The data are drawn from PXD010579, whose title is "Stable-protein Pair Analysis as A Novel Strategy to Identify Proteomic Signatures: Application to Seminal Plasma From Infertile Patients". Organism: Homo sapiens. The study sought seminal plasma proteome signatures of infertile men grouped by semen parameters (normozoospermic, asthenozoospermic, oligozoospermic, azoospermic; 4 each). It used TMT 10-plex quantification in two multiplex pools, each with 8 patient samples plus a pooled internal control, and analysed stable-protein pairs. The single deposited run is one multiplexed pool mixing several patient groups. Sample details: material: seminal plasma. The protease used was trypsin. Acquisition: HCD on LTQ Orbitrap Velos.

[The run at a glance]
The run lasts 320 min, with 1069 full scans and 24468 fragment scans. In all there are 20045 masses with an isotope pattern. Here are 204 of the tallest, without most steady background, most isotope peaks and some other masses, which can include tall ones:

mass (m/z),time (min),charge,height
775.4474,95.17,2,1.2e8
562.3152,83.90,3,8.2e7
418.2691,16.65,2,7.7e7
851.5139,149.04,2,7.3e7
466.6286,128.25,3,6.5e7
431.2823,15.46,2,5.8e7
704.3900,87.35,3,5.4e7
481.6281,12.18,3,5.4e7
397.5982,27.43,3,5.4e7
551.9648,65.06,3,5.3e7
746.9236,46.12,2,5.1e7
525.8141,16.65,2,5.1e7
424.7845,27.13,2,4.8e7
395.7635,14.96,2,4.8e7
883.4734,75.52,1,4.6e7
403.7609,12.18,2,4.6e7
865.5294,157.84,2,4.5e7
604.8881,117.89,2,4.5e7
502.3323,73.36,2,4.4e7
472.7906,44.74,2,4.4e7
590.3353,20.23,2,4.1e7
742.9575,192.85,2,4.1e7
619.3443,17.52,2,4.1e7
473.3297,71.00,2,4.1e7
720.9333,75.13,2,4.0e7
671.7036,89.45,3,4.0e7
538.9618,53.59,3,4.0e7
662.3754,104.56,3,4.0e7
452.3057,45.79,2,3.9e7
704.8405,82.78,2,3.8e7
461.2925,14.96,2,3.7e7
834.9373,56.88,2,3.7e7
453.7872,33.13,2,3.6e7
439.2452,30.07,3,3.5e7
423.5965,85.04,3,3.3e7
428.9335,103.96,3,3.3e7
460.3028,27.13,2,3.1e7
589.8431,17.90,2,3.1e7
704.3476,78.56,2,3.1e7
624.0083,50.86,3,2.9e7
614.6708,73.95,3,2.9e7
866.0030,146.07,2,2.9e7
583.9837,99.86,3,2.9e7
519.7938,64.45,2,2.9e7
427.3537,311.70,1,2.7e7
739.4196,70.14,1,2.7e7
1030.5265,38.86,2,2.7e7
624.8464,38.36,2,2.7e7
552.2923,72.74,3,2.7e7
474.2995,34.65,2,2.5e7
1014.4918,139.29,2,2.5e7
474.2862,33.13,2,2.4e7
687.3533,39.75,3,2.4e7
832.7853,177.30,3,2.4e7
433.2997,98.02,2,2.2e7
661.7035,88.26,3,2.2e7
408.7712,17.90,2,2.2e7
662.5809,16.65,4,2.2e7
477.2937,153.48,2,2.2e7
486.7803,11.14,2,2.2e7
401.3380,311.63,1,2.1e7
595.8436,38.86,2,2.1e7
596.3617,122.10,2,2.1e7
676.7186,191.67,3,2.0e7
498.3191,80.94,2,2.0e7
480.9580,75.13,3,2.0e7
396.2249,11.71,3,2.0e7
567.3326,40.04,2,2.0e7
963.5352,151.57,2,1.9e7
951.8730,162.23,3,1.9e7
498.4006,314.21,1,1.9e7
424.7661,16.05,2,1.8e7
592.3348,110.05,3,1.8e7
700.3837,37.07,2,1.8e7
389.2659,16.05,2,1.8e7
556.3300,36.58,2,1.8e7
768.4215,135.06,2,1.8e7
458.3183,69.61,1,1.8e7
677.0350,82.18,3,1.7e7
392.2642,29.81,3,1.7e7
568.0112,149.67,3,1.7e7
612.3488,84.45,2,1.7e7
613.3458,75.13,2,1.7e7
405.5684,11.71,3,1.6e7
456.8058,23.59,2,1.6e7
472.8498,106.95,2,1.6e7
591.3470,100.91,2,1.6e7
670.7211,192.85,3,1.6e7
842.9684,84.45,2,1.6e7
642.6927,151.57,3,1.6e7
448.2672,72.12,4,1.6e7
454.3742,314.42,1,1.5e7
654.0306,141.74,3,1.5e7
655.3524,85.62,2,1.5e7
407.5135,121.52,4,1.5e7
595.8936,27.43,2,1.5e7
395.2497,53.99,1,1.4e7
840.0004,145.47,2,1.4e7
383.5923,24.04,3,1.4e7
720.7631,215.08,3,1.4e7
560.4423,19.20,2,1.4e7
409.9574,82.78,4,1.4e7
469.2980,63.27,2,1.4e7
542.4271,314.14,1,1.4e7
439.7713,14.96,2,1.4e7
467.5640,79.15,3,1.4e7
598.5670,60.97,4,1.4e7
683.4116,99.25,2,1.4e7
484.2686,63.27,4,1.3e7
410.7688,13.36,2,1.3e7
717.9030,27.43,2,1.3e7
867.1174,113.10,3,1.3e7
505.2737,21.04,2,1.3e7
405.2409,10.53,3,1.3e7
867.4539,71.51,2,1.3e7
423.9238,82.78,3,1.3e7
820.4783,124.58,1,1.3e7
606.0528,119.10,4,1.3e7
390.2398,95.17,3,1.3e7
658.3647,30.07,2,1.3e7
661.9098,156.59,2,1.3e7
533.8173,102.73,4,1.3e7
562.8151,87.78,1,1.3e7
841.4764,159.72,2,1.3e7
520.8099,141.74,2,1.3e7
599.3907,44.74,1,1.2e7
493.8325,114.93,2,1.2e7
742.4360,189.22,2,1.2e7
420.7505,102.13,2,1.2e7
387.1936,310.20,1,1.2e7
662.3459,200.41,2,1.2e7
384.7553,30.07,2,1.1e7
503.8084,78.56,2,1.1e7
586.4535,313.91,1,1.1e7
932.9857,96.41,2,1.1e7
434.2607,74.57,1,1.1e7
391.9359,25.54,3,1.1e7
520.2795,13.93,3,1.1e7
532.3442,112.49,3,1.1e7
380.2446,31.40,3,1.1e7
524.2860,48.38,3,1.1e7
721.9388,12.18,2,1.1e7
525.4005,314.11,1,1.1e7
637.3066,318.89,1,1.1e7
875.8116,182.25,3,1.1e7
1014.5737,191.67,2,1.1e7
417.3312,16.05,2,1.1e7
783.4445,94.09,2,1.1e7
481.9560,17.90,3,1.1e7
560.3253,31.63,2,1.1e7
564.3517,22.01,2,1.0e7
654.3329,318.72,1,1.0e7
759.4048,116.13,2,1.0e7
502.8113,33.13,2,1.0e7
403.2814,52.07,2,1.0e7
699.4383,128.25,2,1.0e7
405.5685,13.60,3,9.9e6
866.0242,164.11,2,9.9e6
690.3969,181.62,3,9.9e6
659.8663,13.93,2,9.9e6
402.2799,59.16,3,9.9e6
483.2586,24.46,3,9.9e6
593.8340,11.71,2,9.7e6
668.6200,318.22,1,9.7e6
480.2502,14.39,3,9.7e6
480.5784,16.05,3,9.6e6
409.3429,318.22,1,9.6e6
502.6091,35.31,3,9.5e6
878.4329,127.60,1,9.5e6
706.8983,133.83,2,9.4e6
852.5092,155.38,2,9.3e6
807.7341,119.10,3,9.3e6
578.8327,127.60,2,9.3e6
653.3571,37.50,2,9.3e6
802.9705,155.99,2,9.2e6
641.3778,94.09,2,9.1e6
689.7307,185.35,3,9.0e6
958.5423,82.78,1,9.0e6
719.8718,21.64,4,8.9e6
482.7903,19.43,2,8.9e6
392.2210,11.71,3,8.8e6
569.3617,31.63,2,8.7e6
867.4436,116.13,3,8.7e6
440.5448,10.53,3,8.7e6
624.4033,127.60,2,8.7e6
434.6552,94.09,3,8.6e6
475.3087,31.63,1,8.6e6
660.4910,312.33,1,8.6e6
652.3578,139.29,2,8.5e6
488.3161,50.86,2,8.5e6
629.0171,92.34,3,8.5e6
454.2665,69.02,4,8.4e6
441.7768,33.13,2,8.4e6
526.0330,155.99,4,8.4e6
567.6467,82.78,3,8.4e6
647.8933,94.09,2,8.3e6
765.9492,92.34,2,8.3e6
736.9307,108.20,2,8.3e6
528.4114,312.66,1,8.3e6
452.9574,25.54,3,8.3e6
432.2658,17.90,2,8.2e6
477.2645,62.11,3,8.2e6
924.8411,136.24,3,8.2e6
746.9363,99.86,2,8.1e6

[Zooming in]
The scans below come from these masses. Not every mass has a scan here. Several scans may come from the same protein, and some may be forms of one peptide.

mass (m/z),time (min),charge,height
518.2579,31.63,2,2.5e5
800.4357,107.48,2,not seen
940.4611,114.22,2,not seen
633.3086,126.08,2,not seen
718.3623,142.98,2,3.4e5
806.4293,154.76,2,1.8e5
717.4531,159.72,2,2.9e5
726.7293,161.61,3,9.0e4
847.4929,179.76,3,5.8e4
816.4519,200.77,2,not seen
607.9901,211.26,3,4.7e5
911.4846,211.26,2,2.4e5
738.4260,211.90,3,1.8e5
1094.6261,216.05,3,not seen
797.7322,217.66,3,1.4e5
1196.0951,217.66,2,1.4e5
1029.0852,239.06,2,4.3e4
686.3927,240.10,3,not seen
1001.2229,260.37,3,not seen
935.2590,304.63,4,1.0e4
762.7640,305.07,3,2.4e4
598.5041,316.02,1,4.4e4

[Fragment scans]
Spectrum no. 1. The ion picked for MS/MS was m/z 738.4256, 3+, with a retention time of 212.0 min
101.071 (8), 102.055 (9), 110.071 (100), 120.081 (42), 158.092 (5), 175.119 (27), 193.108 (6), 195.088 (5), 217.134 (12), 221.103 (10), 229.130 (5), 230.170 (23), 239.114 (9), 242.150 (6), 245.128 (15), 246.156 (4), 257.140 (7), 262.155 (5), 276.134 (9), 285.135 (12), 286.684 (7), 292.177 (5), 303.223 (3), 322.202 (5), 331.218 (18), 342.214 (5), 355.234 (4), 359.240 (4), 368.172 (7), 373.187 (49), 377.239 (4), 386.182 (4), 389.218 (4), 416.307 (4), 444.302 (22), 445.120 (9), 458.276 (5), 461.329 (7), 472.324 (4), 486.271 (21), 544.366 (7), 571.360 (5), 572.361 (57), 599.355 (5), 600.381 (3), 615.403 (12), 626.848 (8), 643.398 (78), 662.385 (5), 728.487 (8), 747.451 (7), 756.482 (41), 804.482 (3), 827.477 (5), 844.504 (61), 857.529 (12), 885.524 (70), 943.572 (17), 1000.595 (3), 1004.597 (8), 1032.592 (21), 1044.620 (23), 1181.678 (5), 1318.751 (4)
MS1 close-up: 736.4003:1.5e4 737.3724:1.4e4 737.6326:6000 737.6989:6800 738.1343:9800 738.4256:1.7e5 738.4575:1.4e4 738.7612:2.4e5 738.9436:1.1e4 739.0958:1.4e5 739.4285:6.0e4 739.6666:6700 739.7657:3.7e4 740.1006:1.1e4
ID: [TMT6plex]-TLQALEFHTVPFQLLAR
Confidence: firm, 99%
Could also be: none in contention
From: Galectin-3-binding protein (LGALS3BP, Q08380)
Annotation: 110.071 = immonium H; 643.398 = b4; 885.524 = b6; 844.504 = y7; 572.361 = b3; 373.187 = int PFQ; 120.081 = immonium F; 756.482 = b5; 175.119 = y1; 230.170 = whole tag; 1044.620 = y9; 444.302 = b2; 486.271 = int PFQL; 1032.592 = b7; 331.218 = b1; 943.572 = y8; 245.128 = int PF; 217.134 = int PF-CO; 285.135 = int FH; 615.403 = a4; 857.529 = a6; 221.103 = int HT-H2O; 239.114 = int HT; 276.134 = int FQ; 102.055 = immonium E; 1004.597 = a7; 626.848 = b9-H2O^2+; 101.071 = immonium Q; 728.487 = a5; 747.451 = y6; 257.140 = int FH-CO; 368.172 = int FHT-H2O; 544.366 = a3; 242.150 = int LQ; 827.477 = y7-NH3; 1181.678 = y10; 229.130 = y2-NH3; 599.355 = int PFQLL; 158.092 = y1-NH3; 342.214 = y3-NH3; 359.240 = y3; 246.156 = y2; 416.307 = a2; 386.182 = int FHT; 355.234 = int QLL; 472.324 = y4; 389.218 = int FQL; 303.223 = a1; 600.381 = y5

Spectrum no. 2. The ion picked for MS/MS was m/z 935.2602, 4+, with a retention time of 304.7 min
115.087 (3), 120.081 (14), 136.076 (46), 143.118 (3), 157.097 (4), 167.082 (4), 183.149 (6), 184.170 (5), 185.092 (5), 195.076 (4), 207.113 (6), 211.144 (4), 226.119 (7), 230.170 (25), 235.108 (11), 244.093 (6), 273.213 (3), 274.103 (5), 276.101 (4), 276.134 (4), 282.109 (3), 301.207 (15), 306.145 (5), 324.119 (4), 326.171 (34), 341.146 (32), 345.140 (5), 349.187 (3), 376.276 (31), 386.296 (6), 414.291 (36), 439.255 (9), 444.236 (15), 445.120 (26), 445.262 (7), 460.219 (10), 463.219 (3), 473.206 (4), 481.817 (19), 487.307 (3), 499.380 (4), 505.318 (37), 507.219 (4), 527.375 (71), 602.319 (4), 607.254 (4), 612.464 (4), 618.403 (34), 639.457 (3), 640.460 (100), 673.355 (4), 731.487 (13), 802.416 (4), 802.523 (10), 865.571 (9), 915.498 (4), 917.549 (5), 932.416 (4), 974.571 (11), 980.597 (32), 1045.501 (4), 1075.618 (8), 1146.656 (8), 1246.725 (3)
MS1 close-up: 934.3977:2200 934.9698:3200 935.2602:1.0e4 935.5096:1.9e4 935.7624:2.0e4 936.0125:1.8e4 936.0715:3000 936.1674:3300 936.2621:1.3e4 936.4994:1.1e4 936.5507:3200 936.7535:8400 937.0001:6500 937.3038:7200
ID: [TMT6plex]-AILLPQDPSFQM[Oxidation]PLDLYAYAVATGDALLEK[TMT6plex]
Confidence: good, 85%
Could also be: [TMT6plex]-AILLPQDP[Oxidation]SFQMPLDLYAYAVATGDALLEK[TMT6plex] (speculative, 5%); [TMT6plex]-AILLPQDPSFQMP[Oxidation]LDLYAYAVATGDALLEK[TMT6plex] (speculative, 5%)
These differ only in where the modification sits.
From: Galectin-3-binding protein (LGALS3BP, Q08380)
Annotation, taking the likeliest candidate: 640.460 = b4; 527.375 = b3; 136.076 = immonium Y; 505.318 = y2; 414.291 = b2; 326.171 = int PLD; 618.403 = y3; 980.597 = b7; 341.146 = int PQD; 376.276 = y1; 230.170 = whole tag; 301.207 = b1; 120.081 = immonium F; 731.487 = y4; 974.571 = y7; 235.108 = int SF; 460.219 = int PSFQ; 802.523 = y5; 865.571 = b6; 439.255 = int PLDL; 1146.656 = y9; 1075.618 = y8; 226.119 = int PQ; 386.296 = a2; 207.113 = int SF-CO; 244.093 = int QD; 183.149 = int LP-CO; 306.145 = int AYA; 917.549 = y6; 345.140 = int ATGD; 185.092 = int PS; 274.103 = int TGD; 473.206 = int M[Oxidation]PLD; 276.101 = int QM[Oxidation]; 612.464 = a4; 276.134 = int FQ; 499.380 = a3; 211.144 = int LP; 167.082 = int PS-H2O; 607.254 = int PSFQM[Oxidation]; 602.319 = int PLDLY; 673.355 = int PLDLYA; 157.097 = int PS-CO; 487.307 = y2-H2O; 463.219 = int DLYA; 273.213 = a1

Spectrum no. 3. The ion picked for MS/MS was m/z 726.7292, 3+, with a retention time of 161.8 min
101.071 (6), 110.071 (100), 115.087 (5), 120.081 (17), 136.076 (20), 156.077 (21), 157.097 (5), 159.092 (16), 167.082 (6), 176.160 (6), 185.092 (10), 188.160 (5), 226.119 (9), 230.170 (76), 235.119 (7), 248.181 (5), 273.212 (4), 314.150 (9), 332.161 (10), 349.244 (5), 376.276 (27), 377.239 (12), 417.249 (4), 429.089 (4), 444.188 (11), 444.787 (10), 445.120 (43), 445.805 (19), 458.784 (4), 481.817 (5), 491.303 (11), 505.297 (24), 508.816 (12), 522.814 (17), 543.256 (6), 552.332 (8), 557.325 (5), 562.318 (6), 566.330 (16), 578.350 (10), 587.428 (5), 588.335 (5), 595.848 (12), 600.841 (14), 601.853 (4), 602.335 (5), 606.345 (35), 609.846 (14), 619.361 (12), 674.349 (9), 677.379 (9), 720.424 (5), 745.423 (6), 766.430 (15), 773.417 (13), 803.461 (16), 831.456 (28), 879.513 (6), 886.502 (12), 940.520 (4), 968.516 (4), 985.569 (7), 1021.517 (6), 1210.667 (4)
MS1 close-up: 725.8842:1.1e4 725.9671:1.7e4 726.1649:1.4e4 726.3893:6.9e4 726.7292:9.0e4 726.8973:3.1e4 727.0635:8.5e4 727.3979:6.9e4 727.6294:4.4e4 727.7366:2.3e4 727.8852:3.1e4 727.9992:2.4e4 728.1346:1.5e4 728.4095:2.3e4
ID: [TMT6plex]-FQTPQHPSFLFQDK[TMT6plex]
Confidence: firm, 99%
Could also be: none in contention
From: Galectin-3-binding protein (LGALS3BP, Q08380)
Annotation: 110.071 = immonium H; 230.170 = whole tag; 606.345 = b3; 831.456 = b5; 376.276 = y1; 505.297 = b2; 120.081 = immonium F; 803.461 = a5; 766.430 = y4; 377.239 = b1; 619.361 = y3; 491.303 = y2; 578.350 = a3; 332.161 = int PSF; 314.150 = int PSF-H2O; 879.513 = y5; 101.071 = immonium Q; 588.335 = b3-H2O; 349.244 = a1; 602.335 = y3-NH3; 1210.667 = y8; 940.520 = a6; 968.516 = b6

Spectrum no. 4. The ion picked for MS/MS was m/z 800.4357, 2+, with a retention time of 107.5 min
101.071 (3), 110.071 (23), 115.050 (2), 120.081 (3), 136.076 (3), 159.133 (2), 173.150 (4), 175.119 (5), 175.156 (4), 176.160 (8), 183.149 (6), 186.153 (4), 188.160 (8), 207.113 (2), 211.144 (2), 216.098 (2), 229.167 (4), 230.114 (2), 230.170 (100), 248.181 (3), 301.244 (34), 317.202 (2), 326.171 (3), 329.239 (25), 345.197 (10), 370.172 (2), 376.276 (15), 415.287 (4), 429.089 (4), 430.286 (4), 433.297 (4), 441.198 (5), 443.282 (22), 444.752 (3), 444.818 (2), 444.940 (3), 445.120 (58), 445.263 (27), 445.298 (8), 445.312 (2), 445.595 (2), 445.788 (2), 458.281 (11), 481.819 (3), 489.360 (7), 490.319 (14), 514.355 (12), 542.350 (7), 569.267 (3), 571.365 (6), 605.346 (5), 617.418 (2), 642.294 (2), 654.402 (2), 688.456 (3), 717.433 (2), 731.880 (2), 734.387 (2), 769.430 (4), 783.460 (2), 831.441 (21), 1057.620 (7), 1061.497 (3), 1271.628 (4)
ID: [TMT6plex]-VPIDDPEDGGK[TMT6plex]
Confidence: firm, 99%
Could also be: none in contention
From: Legumain (LGMN, Q99538)
Annotation: 230.170 = whole tag; 301.244 = a1; 329.239 = b1; 831.441 = y6; 376.276 = y1; 490.319 = y3; 441.198 = int PIDD; 605.346 = y4; 433.297 = y2; 769.430 = b5; 415.287 = y2-H2O; 1271.628 = y10; 326.171 = int PID; 1061.497 = y8; 654.402 = b4; 734.387 = y5

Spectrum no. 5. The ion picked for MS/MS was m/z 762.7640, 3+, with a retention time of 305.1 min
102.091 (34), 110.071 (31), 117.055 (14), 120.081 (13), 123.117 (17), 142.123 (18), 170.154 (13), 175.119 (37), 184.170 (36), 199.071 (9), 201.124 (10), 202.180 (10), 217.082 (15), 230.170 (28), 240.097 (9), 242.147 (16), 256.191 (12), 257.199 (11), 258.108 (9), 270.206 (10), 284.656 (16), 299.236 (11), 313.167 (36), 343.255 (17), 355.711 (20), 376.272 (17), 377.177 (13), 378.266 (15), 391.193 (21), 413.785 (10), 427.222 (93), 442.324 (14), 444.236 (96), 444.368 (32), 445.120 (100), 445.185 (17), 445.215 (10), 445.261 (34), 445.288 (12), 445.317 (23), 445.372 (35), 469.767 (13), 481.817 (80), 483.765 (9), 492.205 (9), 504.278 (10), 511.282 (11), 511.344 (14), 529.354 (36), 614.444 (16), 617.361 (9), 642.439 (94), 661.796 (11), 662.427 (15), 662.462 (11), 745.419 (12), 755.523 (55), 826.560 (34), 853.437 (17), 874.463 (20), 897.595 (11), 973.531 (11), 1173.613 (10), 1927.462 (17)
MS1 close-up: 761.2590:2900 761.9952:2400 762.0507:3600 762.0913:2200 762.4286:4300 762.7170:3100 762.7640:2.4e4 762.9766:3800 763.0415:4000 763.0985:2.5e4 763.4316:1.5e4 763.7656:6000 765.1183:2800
ID: [TMT6plex]-IVSLLAASEAEVEQLLSER
Confidence: firm, 99%
Could also be: none in contention
From: Legumain (LGMN, Q99538)
Annotation: 642.439 = b4; 755.523 = b5; 175.119 = y1; 529.354 = b3; 826.560 = b6; 230.170 = whole tag; 391.193 = y3; 874.463 = y7; 343.255 = b1; 614.444 = a4; 511.344 = b3-H2O; 442.324 = b2; 745.419 = y6; 897.595 = b7; 973.531 = y8; 1173.613 = y10; 504.278 = y4; 617.361 = y5

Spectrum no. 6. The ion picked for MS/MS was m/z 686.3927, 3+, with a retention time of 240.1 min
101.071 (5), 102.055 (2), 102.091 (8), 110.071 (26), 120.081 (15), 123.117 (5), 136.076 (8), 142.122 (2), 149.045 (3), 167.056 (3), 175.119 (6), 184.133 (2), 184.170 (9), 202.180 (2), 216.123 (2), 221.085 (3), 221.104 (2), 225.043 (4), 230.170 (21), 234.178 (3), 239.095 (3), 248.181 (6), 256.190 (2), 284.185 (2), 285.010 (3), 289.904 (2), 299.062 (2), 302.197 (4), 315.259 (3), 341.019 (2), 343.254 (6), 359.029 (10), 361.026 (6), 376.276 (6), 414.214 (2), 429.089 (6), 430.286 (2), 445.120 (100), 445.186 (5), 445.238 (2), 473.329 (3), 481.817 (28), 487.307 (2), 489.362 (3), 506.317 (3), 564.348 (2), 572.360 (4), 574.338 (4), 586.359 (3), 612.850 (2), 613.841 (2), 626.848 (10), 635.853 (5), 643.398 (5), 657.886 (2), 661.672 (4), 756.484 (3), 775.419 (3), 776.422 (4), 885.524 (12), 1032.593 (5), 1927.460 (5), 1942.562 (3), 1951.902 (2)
Against scan 1, this peptide measures about 156.10 Da lighter. Recurring here: that scan's b3, b4, b5, b6 and b7.
ID: [TMT6plex]-TLQALEFHTVPFQLLA
Confidence: fair, 75%
Could also be: something else (speculative, 25%)
From: Galectin-3-binding protein (LGALS3BP, Q08380), if the peptide is right
Annotation: 110.071 = immonium H; 230.170 = whole tag; 120.081 = immonium F; 885.524 = b6; 626.848 = b9-H2O^2+; 101.071 = immonium Q; 635.853 = b9^2+; 1032.593 = b7; 643.398 = b4; 572.360 = b3; 756.484 = b5; 102.055 = immonium E

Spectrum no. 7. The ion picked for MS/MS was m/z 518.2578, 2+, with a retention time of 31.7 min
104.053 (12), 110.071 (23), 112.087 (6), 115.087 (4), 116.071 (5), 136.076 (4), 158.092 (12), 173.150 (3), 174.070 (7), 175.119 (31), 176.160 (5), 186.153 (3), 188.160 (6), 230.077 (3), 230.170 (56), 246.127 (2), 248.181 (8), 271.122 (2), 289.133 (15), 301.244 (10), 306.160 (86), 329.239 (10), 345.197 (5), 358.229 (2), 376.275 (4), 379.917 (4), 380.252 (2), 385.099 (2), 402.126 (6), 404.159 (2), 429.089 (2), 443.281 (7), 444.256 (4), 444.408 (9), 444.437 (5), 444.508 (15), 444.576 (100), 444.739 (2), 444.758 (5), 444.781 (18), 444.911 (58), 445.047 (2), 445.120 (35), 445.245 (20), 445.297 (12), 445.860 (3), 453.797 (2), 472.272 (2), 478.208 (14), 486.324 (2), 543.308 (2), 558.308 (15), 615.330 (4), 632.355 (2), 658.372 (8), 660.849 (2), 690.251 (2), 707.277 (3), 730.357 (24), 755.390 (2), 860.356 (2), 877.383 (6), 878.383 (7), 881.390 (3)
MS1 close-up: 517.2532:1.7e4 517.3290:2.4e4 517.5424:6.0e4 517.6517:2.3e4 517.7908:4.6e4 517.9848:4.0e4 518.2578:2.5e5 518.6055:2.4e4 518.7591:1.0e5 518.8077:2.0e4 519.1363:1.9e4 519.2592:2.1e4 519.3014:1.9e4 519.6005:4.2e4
ID: [TMT6plex]-VNDGDMR
Confidence: firm, 99%
Could also be: none in contention
From: Galectin-3-binding protein (LGALS3BP, Q08380)
Annotation: 306.160 = y2; 230.170 = whole tag; 175.119 = y1; 730.357 = b5; 558.308 = b3; 289.133 = y2-NH3; 478.208 = y4; 158.092 = y1-NH3; 104.053 = immonium M; 301.244 = a1; 329.239 = b1; 443.281 = b2; 112.087 = immonium R-NH3; 402.126 = int NDGD; 615.330 = b4; 707.277 = y6; 690.251 = y6-NH3; 404.159 = y3-NH3

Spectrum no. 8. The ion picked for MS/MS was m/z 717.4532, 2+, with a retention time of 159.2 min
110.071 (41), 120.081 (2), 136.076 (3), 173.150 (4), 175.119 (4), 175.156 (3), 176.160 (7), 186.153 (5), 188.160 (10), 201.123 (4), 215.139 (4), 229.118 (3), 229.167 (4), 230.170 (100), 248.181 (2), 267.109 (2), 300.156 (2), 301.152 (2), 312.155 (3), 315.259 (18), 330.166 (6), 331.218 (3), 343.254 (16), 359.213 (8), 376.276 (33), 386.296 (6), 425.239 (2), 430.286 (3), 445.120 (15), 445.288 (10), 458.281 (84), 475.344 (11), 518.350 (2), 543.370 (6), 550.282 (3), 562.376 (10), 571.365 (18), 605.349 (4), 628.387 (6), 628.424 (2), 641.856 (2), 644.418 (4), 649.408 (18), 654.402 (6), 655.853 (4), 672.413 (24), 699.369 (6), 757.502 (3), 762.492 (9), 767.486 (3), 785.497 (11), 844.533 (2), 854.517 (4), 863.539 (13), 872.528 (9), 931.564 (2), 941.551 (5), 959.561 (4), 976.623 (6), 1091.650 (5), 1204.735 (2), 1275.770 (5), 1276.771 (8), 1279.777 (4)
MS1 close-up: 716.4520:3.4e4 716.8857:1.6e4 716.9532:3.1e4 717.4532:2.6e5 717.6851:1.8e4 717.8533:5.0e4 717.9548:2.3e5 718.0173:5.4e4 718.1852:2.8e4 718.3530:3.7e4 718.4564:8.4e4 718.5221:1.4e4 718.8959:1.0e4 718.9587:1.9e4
ID: [TMT6plex]-IDITLSSVK[TMT6plex]
Confidence: firm, 99%
Could also be: none in contention
From: Galectin-3-binding protein (LGALS3BP, Q08380)
Annotation: 230.170 = whole tag; 458.281 = b2; 376.276 = y1; 672.413 = b4; 649.408 = y4; 571.365 = b3; 315.259 = a1; 343.254 = b1; 863.539 = y6; 475.344 = y2; 785.497 = b5; 562.376 = y3; 872.528 = b6; 762.492 = y5; 543.370 = a3; 976.623 = y7; 654.402 = b4-H2O; 330.166 = int DIT; 1091.650 = y8; 941.551 = b7-H2O; 959.561 = b7; 854.517 = b6-H2O; 201.123 = int LS; 644.418 = a4; 215.139 = int IT; 430.286 = a2; 229.118 = int DI; 767.486 = b5-H2O; 757.502 = a5; 312.155 = int DIT-H2O; 844.533 = a6; 931.564 = a7

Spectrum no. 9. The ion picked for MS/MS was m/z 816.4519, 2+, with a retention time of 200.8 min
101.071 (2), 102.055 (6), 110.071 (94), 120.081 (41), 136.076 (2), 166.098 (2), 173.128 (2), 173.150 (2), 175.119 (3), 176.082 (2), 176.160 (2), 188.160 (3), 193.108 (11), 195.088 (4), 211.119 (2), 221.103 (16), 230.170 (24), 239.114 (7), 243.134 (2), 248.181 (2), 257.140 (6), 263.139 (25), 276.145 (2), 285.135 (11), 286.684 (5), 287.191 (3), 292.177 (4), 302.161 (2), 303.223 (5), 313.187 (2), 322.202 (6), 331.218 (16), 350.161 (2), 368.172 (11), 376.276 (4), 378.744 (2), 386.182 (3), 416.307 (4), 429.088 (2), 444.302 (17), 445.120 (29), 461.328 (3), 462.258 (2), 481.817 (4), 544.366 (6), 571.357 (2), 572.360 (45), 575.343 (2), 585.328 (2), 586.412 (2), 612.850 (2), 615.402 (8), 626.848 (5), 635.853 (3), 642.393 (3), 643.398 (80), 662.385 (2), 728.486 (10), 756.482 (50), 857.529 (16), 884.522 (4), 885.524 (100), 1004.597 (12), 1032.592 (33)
Compared with scan 1, this peptide measures about 581.37 Da lighter. The peaks in common include scan 1's b1, b2, b3, b4, b5, b6 and b7. Moved by the same mass: scan 1's y7 to 263.139 (y2 here).
ID: [TMT6plex]-TLQALEFHTVPF
Confidence: firm, 99%
Could also be: none in contention
From: Galectin-3-binding protein (LGALS3BP, Q08380)
Annotation: 885.524 = b6; 110.071 = immonium H; 643.398 = b4; 756.482 = b5; 572.360 = b3; 120.081 = immonium F; 1032.592 = b7; 263.139 = y2; 230.170 = whole tag; 444.302 = b2; 221.103 = int HT-H2O; 331.218 = b1; 857.529 = a6; 1004.597 = a7; 285.135 = int FH; 368.172 = int FHT-H2O; 728.486 = a5; 615.402 = a4; 239.114 = int HT; 544.366 = a3; 102.055 = immonium E; 257.140 = int FH-CO; 626.848 = b9-H2O^2+; 303.223 = a1; 416.307 = a2; 386.182 = int FHT; 635.853 = b9^2+; 243.134 = int LE; 313.187 = int LQA; 101.071 = immonium Q; 211.119 = int HT-CO; 585.328 = b8^2+

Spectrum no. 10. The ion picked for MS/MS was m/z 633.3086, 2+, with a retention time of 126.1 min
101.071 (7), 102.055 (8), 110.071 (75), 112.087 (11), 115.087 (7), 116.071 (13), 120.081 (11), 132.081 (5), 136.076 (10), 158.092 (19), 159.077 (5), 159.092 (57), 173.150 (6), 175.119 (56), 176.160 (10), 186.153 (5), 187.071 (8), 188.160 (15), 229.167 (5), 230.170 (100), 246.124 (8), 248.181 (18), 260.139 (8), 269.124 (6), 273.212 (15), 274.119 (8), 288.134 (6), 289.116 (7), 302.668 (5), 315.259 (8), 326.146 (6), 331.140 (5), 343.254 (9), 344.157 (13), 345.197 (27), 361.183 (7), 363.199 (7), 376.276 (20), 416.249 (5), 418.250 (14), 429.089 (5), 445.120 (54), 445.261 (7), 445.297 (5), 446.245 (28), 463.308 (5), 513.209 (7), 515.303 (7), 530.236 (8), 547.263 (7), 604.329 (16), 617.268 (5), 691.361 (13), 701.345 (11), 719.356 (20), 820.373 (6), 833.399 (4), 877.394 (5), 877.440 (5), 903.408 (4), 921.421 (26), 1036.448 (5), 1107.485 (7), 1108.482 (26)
ID: [TMT6plex]-DTWSWGER
Confidence: firm, 98%
Could also be: none in contention
From: Galectin-3-binding protein (LGALS3BP, Q08380)
Annotation: 230.170 = whole tag; 159.092 = immonium W; 175.119 = y1; 446.245 = b2; 345.197 = b1; 921.421 = y7; 719.356 = b4; 158.092 = y1-NH3; 604.329 = a3; 418.250 = a2; 691.361 = a4; 344.157 = y3-NH3; 701.345 = b4-H2O; 112.087 = immonium R-NH3; 530.236 = y4-NH3; 102.055 = immonium E; 547.263 = y4; 361.183 = y3; 820.373 = y6; 617.268 = y5-NH3; 331.140 = int SWG; 903.408 = y7-H2O

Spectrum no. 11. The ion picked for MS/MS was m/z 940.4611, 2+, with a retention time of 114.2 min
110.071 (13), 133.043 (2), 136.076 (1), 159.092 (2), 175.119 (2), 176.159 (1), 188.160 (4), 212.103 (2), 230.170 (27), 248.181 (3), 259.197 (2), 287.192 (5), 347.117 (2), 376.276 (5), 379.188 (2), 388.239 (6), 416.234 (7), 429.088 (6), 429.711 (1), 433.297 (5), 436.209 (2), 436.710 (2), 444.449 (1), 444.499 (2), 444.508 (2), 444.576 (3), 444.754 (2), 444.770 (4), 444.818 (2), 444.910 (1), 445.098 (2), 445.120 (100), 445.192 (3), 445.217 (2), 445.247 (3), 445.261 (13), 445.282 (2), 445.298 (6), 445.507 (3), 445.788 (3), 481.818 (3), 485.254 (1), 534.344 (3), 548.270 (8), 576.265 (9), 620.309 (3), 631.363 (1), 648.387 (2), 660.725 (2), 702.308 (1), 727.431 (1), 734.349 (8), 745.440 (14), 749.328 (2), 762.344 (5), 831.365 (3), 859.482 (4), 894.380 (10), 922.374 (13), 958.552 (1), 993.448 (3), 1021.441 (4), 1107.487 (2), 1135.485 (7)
ID: [TMT6plex]-GEC[Carbamidomethyl]WC[Carbamidomethyl]VNPNTGK[TMT6plex]
Confidence: firm, 99%
Could also be: none in contention
From: Insulin-like growth factor-binding protein 2 (IGFBP2, P18065)
Annotation: 230.170 = whole tag; 745.440 = y5; 922.374 = b5; 894.380 = a5; 576.265 = b3; 734.349 = a4; 548.270 = a3; 1135.485 = b7; 416.234 = b2; 388.239 = a2; 762.344 = b4; 433.297 = y2; 376.276 = y1; 287.192 = b1; 1021.441 = b6; 859.482 = y6; 993.448 = a6; 534.344 = y3; 1107.487 = a7; 648.387 = y4; 259.197 = a1; 159.092 = immonium W; 133.043 = immonium C(cam); 631.363 = y4-NH3; 727.431 = y5-H2O; 958.552 = y7

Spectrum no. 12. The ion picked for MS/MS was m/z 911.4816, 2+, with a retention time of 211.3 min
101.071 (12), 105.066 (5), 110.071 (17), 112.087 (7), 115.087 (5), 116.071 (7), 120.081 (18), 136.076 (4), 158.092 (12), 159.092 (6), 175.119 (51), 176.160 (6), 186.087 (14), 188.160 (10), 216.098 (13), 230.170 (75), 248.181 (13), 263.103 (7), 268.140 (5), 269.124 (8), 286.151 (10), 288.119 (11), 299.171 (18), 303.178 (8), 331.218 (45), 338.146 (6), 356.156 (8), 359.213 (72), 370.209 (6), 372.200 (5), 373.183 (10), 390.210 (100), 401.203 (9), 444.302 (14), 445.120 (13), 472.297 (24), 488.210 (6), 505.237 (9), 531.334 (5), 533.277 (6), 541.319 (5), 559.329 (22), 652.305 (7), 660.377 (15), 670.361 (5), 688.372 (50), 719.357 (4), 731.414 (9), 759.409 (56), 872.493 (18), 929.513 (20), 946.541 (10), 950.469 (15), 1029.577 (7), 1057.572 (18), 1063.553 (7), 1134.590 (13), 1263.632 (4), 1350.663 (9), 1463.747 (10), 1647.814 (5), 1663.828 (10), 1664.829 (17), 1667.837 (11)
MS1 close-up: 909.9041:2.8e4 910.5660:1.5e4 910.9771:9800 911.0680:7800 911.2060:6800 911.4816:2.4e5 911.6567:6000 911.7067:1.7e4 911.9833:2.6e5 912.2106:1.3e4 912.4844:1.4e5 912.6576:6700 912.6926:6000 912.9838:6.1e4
ID: [TMT6plex]-ELSEALGQIFDSQR
Confidence: firm, 99%
Could also be: none in contention
From: Galectin-3-binding protein (LGALS3BP, Q08380)
Annotation: 390.210 = y3; 230.170 = whole tag; 359.213 = b1; 759.409 = b5; 175.119 = y1; 688.372 = b4; 331.218 = a1; 472.297 = b2; 559.329 = b3; 929.513 = b7; 299.171 = int LGQ; 120.081 = immonium F; 1057.572 = b8; 872.493 = b6; 950.469 = y8; 660.377 = a4; 186.087 = int GQ; 444.302 = a2; 216.098 = int SQ; 1134.590 = y10; 101.071 = immonium Q; 158.092 = y1-NH3; 288.119 = int SEA; 1463.747 = y13; 286.151 = y2-NH3; 373.183 = y3-NH3; 401.203 = int LSEA; 731.414 = a5; 1350.663 = y12; 505.237 = y4; 303.178 = y2; 263.103 = int FD; 1063.553 = y9; 1029.577 = a8; 112.087 = immonium R-NH3; 652.305 = y5; 370.209 = int ALGQ; 488.210 = y4-NH3; 670.361 = b4-H2O; 531.334 = a3; 372.200 = y3-H2O; 541.319 = b3-H2O; 1263.632 = y11

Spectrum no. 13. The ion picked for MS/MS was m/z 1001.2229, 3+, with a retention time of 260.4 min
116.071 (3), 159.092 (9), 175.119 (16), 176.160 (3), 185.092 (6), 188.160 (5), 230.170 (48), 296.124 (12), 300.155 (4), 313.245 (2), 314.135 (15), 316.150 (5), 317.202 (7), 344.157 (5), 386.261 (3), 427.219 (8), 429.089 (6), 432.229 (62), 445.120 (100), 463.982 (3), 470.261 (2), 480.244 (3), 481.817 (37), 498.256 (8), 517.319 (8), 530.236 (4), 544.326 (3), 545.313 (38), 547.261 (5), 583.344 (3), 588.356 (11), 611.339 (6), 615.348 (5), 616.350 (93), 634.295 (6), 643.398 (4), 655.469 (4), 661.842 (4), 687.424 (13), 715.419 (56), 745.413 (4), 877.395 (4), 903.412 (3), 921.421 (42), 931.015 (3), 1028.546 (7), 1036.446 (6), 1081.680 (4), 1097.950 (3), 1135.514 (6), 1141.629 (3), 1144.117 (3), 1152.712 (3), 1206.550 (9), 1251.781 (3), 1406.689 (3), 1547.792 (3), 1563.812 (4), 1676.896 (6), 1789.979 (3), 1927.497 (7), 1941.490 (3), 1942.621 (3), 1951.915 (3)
Against scan 10, the neutral mass is about 1736.04 Da heavier. Recurring here: that scan's y1, y4 and y7.
ID: [TMT6plex]-SDLAVPSELALLK[TMT6plex]AVDTWSWGER
Confidence: firm, 99%
Could also be: none in contention
From: Galectin-3-binding protein (LGALS3BP, Q08380)
Annotation: 616.350 = b4; 432.229 = b2; 715.419 = b5; 230.170 = whole tag; 921.421 = y7; 545.313 = b3; 175.119 = y1; 314.135 = int PSE; 687.424 = a5; 296.124 = int PSE-H2O; 588.356 = a4; 159.092 = immonium W; 1206.550 = y10; 498.256 = int PSELA; 427.219 = int PSEL; 517.319 = a3; 1028.546 = b8; 317.202 = b1; 634.295 = y5; 1135.514 = y9; 611.339 = int PSELAL; 185.092 = int PS; 1676.896 = y12; 1036.446 = y8; 344.157 = y3-NH3; 316.150 = int VDT; 547.261 = y4; 1563.812 = y11; 530.236 = y4-NH3; 300.155 = int DLA; 643.398 = int K[TMT6plex]AVD; 655.469 = int ALLK[TMT6plex]; 931.015 = y14^2+; 1141.629 = b9; 1789.979 = y13; 903.412 = y7-H2O; 1144.117 = y18^2+

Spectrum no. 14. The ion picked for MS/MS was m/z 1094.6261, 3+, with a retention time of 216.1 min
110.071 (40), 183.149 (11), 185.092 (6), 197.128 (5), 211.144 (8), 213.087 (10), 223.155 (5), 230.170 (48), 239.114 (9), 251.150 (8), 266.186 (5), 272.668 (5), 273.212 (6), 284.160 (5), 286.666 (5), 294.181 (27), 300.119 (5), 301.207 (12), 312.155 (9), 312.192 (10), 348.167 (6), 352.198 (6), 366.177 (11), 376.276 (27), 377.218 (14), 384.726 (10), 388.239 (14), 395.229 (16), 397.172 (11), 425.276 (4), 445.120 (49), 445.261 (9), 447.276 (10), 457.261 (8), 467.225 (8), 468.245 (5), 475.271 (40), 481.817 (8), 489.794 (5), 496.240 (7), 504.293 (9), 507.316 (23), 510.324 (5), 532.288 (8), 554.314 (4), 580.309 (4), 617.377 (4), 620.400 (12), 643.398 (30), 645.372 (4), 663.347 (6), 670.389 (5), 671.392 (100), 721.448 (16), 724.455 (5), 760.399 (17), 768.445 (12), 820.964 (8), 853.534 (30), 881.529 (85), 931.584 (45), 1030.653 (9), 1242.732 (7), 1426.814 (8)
ID: [TMT6plex]-ASSPVPLPPVTHLDLTPSPDVPLTIMK[TMT6plex] with an M+1 precursor
Confidence: firm, 99%
Could also be: none in contention
From: Legumain (LGMN, Q99538)
Annotation: 671.392 = b5; 881.529 = b7; 230.170 = whole tag; 931.584 = y6; 475.271 = b3; 110.071 = immonium H; 853.534 = a7; 643.398 = a5; 376.276 = y1; 294.181 = int PVP; 507.316 = y2; 395.229 = int PPVT; 721.448 = y4; 388.239 = b2; 301.207 = b1; 620.400 = y3; 768.445 = b6; 397.172 = int PSPD; 366.177 = int HLD; 183.149 = int PL-CO; 447.276 = a3; 213.087 = int PD; 312.192 = int LTP; 239.114 = int TH; 312.155 = int PDV; 1030.653 = y7; 457.261 = b3-H2O; 467.225 = int THLD; 1426.814 = y11; 532.288 = int PPVTH; 211.144 = int PL; 251.150 = int HL; 820.964 = b14^2+; 1242.732 = y9; 496.240 = int PSPDV; 273.212 = a1; 352.198 = int THL; 185.092 = int SP; 663.347 = int PVTHLD; 197.128 = int PV; 223.155 = int HL-CO; 284.160 = int SPV; 300.119 = int SPD; 645.372 = int PPVTHL; 425.276 = int PLTI; 554.314 = b4-H2O

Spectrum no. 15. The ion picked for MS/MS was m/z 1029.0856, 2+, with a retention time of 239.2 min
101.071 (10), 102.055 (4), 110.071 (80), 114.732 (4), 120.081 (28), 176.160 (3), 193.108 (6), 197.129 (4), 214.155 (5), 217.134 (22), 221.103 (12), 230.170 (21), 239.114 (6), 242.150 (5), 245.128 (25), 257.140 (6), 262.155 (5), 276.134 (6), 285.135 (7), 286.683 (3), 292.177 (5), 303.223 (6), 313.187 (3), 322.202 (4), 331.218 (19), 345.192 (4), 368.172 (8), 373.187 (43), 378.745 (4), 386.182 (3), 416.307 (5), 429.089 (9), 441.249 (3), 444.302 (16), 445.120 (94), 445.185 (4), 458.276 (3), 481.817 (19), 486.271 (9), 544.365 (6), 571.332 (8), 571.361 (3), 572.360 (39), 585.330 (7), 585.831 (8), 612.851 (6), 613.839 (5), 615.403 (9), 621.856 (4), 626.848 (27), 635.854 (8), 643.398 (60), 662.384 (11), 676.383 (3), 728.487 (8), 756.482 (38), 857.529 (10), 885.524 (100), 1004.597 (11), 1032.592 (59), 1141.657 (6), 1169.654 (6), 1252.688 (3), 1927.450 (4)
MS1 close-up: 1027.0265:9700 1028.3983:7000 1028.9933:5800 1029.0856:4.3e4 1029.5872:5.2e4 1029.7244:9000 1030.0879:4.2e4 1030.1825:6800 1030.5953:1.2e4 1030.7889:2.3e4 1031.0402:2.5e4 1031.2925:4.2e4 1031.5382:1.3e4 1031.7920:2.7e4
Against scan 1, this peptide measures about 156.10 Da lighter. Shared peaks include that scan's b1, b2, b3, b4, b5, b6 and b7.
ID: [TMT6plex]-TLQALEFHTVPFQLLA
Confidence: firm, 99%
Could also be: none in contention
From: Galectin-3-binding protein (LGALS3BP, Q08380)
Annotation: 885.524 = b6; 110.071 = immonium H; 643.398 = b4; 1032.592 = b7; 373.187 = int PFQ; 572.360 = b3; 756.482 = b5; 120.081 = immonium F; 626.848 = b9-H2O^2+; 245.128 = int PF; 217.134 = int PF-CO; 230.170 = whole tag; 331.218 = b1; 444.302 = b2; 221.103 = int HT-H2O; 1004.597 = a7; 101.071 = immonium Q; 857.529 = a6; 486.271 = int PFQL; 615.403 = a4; 635.854 = b9^2+; 728.487 = a5; 368.172 = int FHT-H2O; 585.831 = b8^2+ isotope; 585.330 = b8^2+; 285.135 = int FH; 276.134 = int FQ; 544.365 = a3; 239.114 = int HT; 1141.657 = a8; 303.223 = a1; 1169.654 = b8; 257.140 = int FH-CO; 214.155 = int LQ-CO; 242.150 = int LQ; 416.307 = a2; 102.055 = immonium E; 197.129 = int VP; 386.182 = int FHT; 1252.688 = b9-H2O; 676.383 = b10-H2O^2+; 313.187 = int LQA

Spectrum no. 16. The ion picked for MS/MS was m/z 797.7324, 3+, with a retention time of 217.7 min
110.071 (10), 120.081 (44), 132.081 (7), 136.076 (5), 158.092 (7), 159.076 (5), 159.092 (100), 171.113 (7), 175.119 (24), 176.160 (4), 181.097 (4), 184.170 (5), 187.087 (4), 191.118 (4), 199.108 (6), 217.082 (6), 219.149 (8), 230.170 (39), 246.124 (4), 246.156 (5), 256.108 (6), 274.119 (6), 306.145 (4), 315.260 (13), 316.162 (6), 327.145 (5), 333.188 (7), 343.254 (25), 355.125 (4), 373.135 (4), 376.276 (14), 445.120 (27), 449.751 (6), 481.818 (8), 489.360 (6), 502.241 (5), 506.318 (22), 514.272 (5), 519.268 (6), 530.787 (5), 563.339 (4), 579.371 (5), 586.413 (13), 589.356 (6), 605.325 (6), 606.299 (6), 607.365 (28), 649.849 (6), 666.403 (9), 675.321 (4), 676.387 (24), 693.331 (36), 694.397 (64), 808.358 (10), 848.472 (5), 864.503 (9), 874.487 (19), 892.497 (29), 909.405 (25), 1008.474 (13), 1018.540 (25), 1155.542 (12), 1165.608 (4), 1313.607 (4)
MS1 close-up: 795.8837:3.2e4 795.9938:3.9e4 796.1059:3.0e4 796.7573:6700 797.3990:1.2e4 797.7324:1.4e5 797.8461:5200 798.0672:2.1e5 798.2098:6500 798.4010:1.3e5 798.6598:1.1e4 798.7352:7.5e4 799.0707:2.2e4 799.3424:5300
ID: [TMT6plex]-IYTSPTWSAFVTDSSWSAR
Confidence: firm, 99%
Could also be: none in contention
From: Galectin-3-binding protein (LGALS3BP, Q08380)
Annotation: 159.092 = immonium W; 694.397 = b4; 120.081 = immonium F; 230.170 = whole tag; 693.331 = y6; 892.497 = b6; 607.365 = b3; 343.254 = b1; 909.405 = y8; 676.387 = b4-H2O; 175.119 = y1; 506.318 = b2; 874.487 = b6-H2O; 1008.474 = y9; 315.260 = a1; 1155.542 = y10; 808.358 = y7; 864.503 = a6; 666.403 = a4; 171.113 = int PT-CO; 333.188 = y3; 158.092 = y1-NH3; 274.119 = int WS; 606.299 = y5; 217.082 = int TD; 519.268 = y4; 316.162 = y3-NH3; 199.108 = int PT; 589.356 = b3-H2O; 256.108 = int WS-H2O; 579.371 = a3; 246.156 = y2; 159.076 = int SA; 136.076 = immonium Y; 502.241 = y4-NH3; 675.321 = y6-H2O; 1165.608 = b8; 306.145 = int SAF; 246.124 = int WS-CO; 181.097 = int PT-H2O; 1313.607 = y12

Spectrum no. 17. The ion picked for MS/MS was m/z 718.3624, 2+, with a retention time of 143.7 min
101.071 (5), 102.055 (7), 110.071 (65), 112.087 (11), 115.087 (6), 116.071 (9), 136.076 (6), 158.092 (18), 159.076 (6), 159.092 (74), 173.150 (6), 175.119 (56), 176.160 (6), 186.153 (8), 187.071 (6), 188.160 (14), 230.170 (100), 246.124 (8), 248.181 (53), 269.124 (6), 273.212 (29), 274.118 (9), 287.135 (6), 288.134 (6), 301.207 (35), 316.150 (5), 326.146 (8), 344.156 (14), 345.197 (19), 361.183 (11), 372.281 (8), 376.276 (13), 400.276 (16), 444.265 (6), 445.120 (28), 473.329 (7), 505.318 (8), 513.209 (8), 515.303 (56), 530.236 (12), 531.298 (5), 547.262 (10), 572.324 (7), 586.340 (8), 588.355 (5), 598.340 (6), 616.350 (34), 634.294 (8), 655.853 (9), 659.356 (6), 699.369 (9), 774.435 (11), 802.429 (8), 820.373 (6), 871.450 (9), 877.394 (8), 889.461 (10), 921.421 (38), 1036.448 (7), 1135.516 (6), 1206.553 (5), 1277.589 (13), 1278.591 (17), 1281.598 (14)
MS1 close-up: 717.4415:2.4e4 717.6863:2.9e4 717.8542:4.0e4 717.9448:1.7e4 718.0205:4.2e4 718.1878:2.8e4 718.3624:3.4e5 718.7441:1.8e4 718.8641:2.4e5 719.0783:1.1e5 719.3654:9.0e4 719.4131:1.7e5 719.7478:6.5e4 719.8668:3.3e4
Relative to scan 10, the neutral mass is about 170.11 Da heavier. Shared peaks include scan 10's y1, y3, y4, y6 and y7. Shifted by that mass: scan 10's b1 to 515.303 (b3 here), b2 to 616.350 (b4 here), b4 to 889.461 (b6 here).
ID: [TMT6plex]-AVDTWSWGER
Confidence: firm, 99%
Could also be: none in contention
From: Galectin-3-binding protein (LGALS3BP, Q08380)
Annotation: 230.170 = whole tag; 159.092 = immonium W; 515.303 = b3; 175.119 = y1; 921.421 = y7; 301.207 = b1; 616.350 = b4; 273.212 = a1; 158.092 = y1-NH3; 400.276 = b2; 344.156 = y3-NH3; 530.236 = y4-NH3; 361.183 = y3; 774.435 = a5; 112.087 = immonium R-NH3; 547.262 = y4; 889.461 = b6; 274.118 = int WS; 871.450 = b6-H2O; 634.294 = y5; 802.429 = b5; 372.281 = a2; 246.124 = int WS-CO; 102.055 = immonium E; 1036.448 = y8; 159.076 = int GE-CO; 187.071 = int GE; 1135.516 = y9; 288.134 = int TW; 598.340 = b4-H2O; 820.373 = y6; 287.135 = y2-NH3; 316.150 = int VDT; 588.355 = a4

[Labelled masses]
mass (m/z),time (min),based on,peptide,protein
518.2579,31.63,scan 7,[TMT6plex]-VNDGDMR,LGALS3BP
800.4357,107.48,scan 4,[TMT6plex]-VPIDDPEDGGK[TMT6plex],LGMN
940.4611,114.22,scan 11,[TMT6plex]-GEC[Carbamidomethyl]WC[Carbamidomethyl]VNPNTGK[TMT6plex],IGFBP2
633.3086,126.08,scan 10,[TMT6plex]-DTWSWGER,LGALS3BP
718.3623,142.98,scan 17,[TMT6plex]-AVDTWSWGER,LGALS3BP
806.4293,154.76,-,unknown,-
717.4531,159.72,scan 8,[TMT6plex]-IDITLSSVK[TMT6plex],LGALS3BP
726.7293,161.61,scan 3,[TMT6plex]-FQTPQHPSFLFQDK[TMT6plex],LGALS3BP
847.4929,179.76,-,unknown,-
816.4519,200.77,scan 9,[TMT6plex]-TLQALEFHTVPF,LGALS3BP
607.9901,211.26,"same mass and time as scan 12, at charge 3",[TMT6plex]-ELSEALGQIFDSQR,LGALS3BP
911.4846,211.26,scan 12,[TMT6plex]-ELSEALGQIFDSQR,LGALS3BP
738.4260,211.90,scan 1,[TMT6plex]-TLQALEFHTVPFQLLAR,LGALS3BP
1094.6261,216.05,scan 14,[TMT6plex]-ASSPVPLPPVTHLDLTPSPDVPLTIMK[TMT6plex] with an M+1 precursor,LGMN
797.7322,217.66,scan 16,[TMT6plex]-IYTSPTWSAFVTDSSWSAR,LGALS3BP
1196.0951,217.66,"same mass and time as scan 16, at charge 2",[TMT6plex]-IYTSPTWSAFVTDSSWSAR,LGALS3BP
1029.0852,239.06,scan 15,[TMT6plex]-TLQALEFHTVPFQLLA,LGALS3BP
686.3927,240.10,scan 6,[TMT6plex]-TLQALEFHTVPFQLLA (uncertain),"LGALS3BP, if the peptide is right"
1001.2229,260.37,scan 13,[TMT6plex]-SDLAVPSELALLK[TMT6plex]AVDTWSWGER,LGALS3BP
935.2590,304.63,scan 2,[TMT6plex]-AILLPQDPSFQM[Oxidation]PLDLYAYAVATGDALLEK[TMT6plex] (site uncertain),LGALS3BP
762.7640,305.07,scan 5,[TMT6plex]-IVSLLAASEAEVEQLLSER,LGMN
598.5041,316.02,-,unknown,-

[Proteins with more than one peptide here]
- Scans 1, 2, 3, 7, 8, 9, 10, 12, 13, 15, 16 and 17: 12 peptides of Galectin-3-binding protein (LGALS3BP, Q08380). These scans cover residues 19-25, 138-151, 217-225, 248-277, 311-333, 377-393, 408-426 and 461-474 of its 585 residues. Scan 6 may belong here too.
- Scans 4, 5 and 14: 3 peptides of Legumain (LGMN, Q99538). These scans cover residues 18-28, 290-316 and 352-370 of its 433 residues.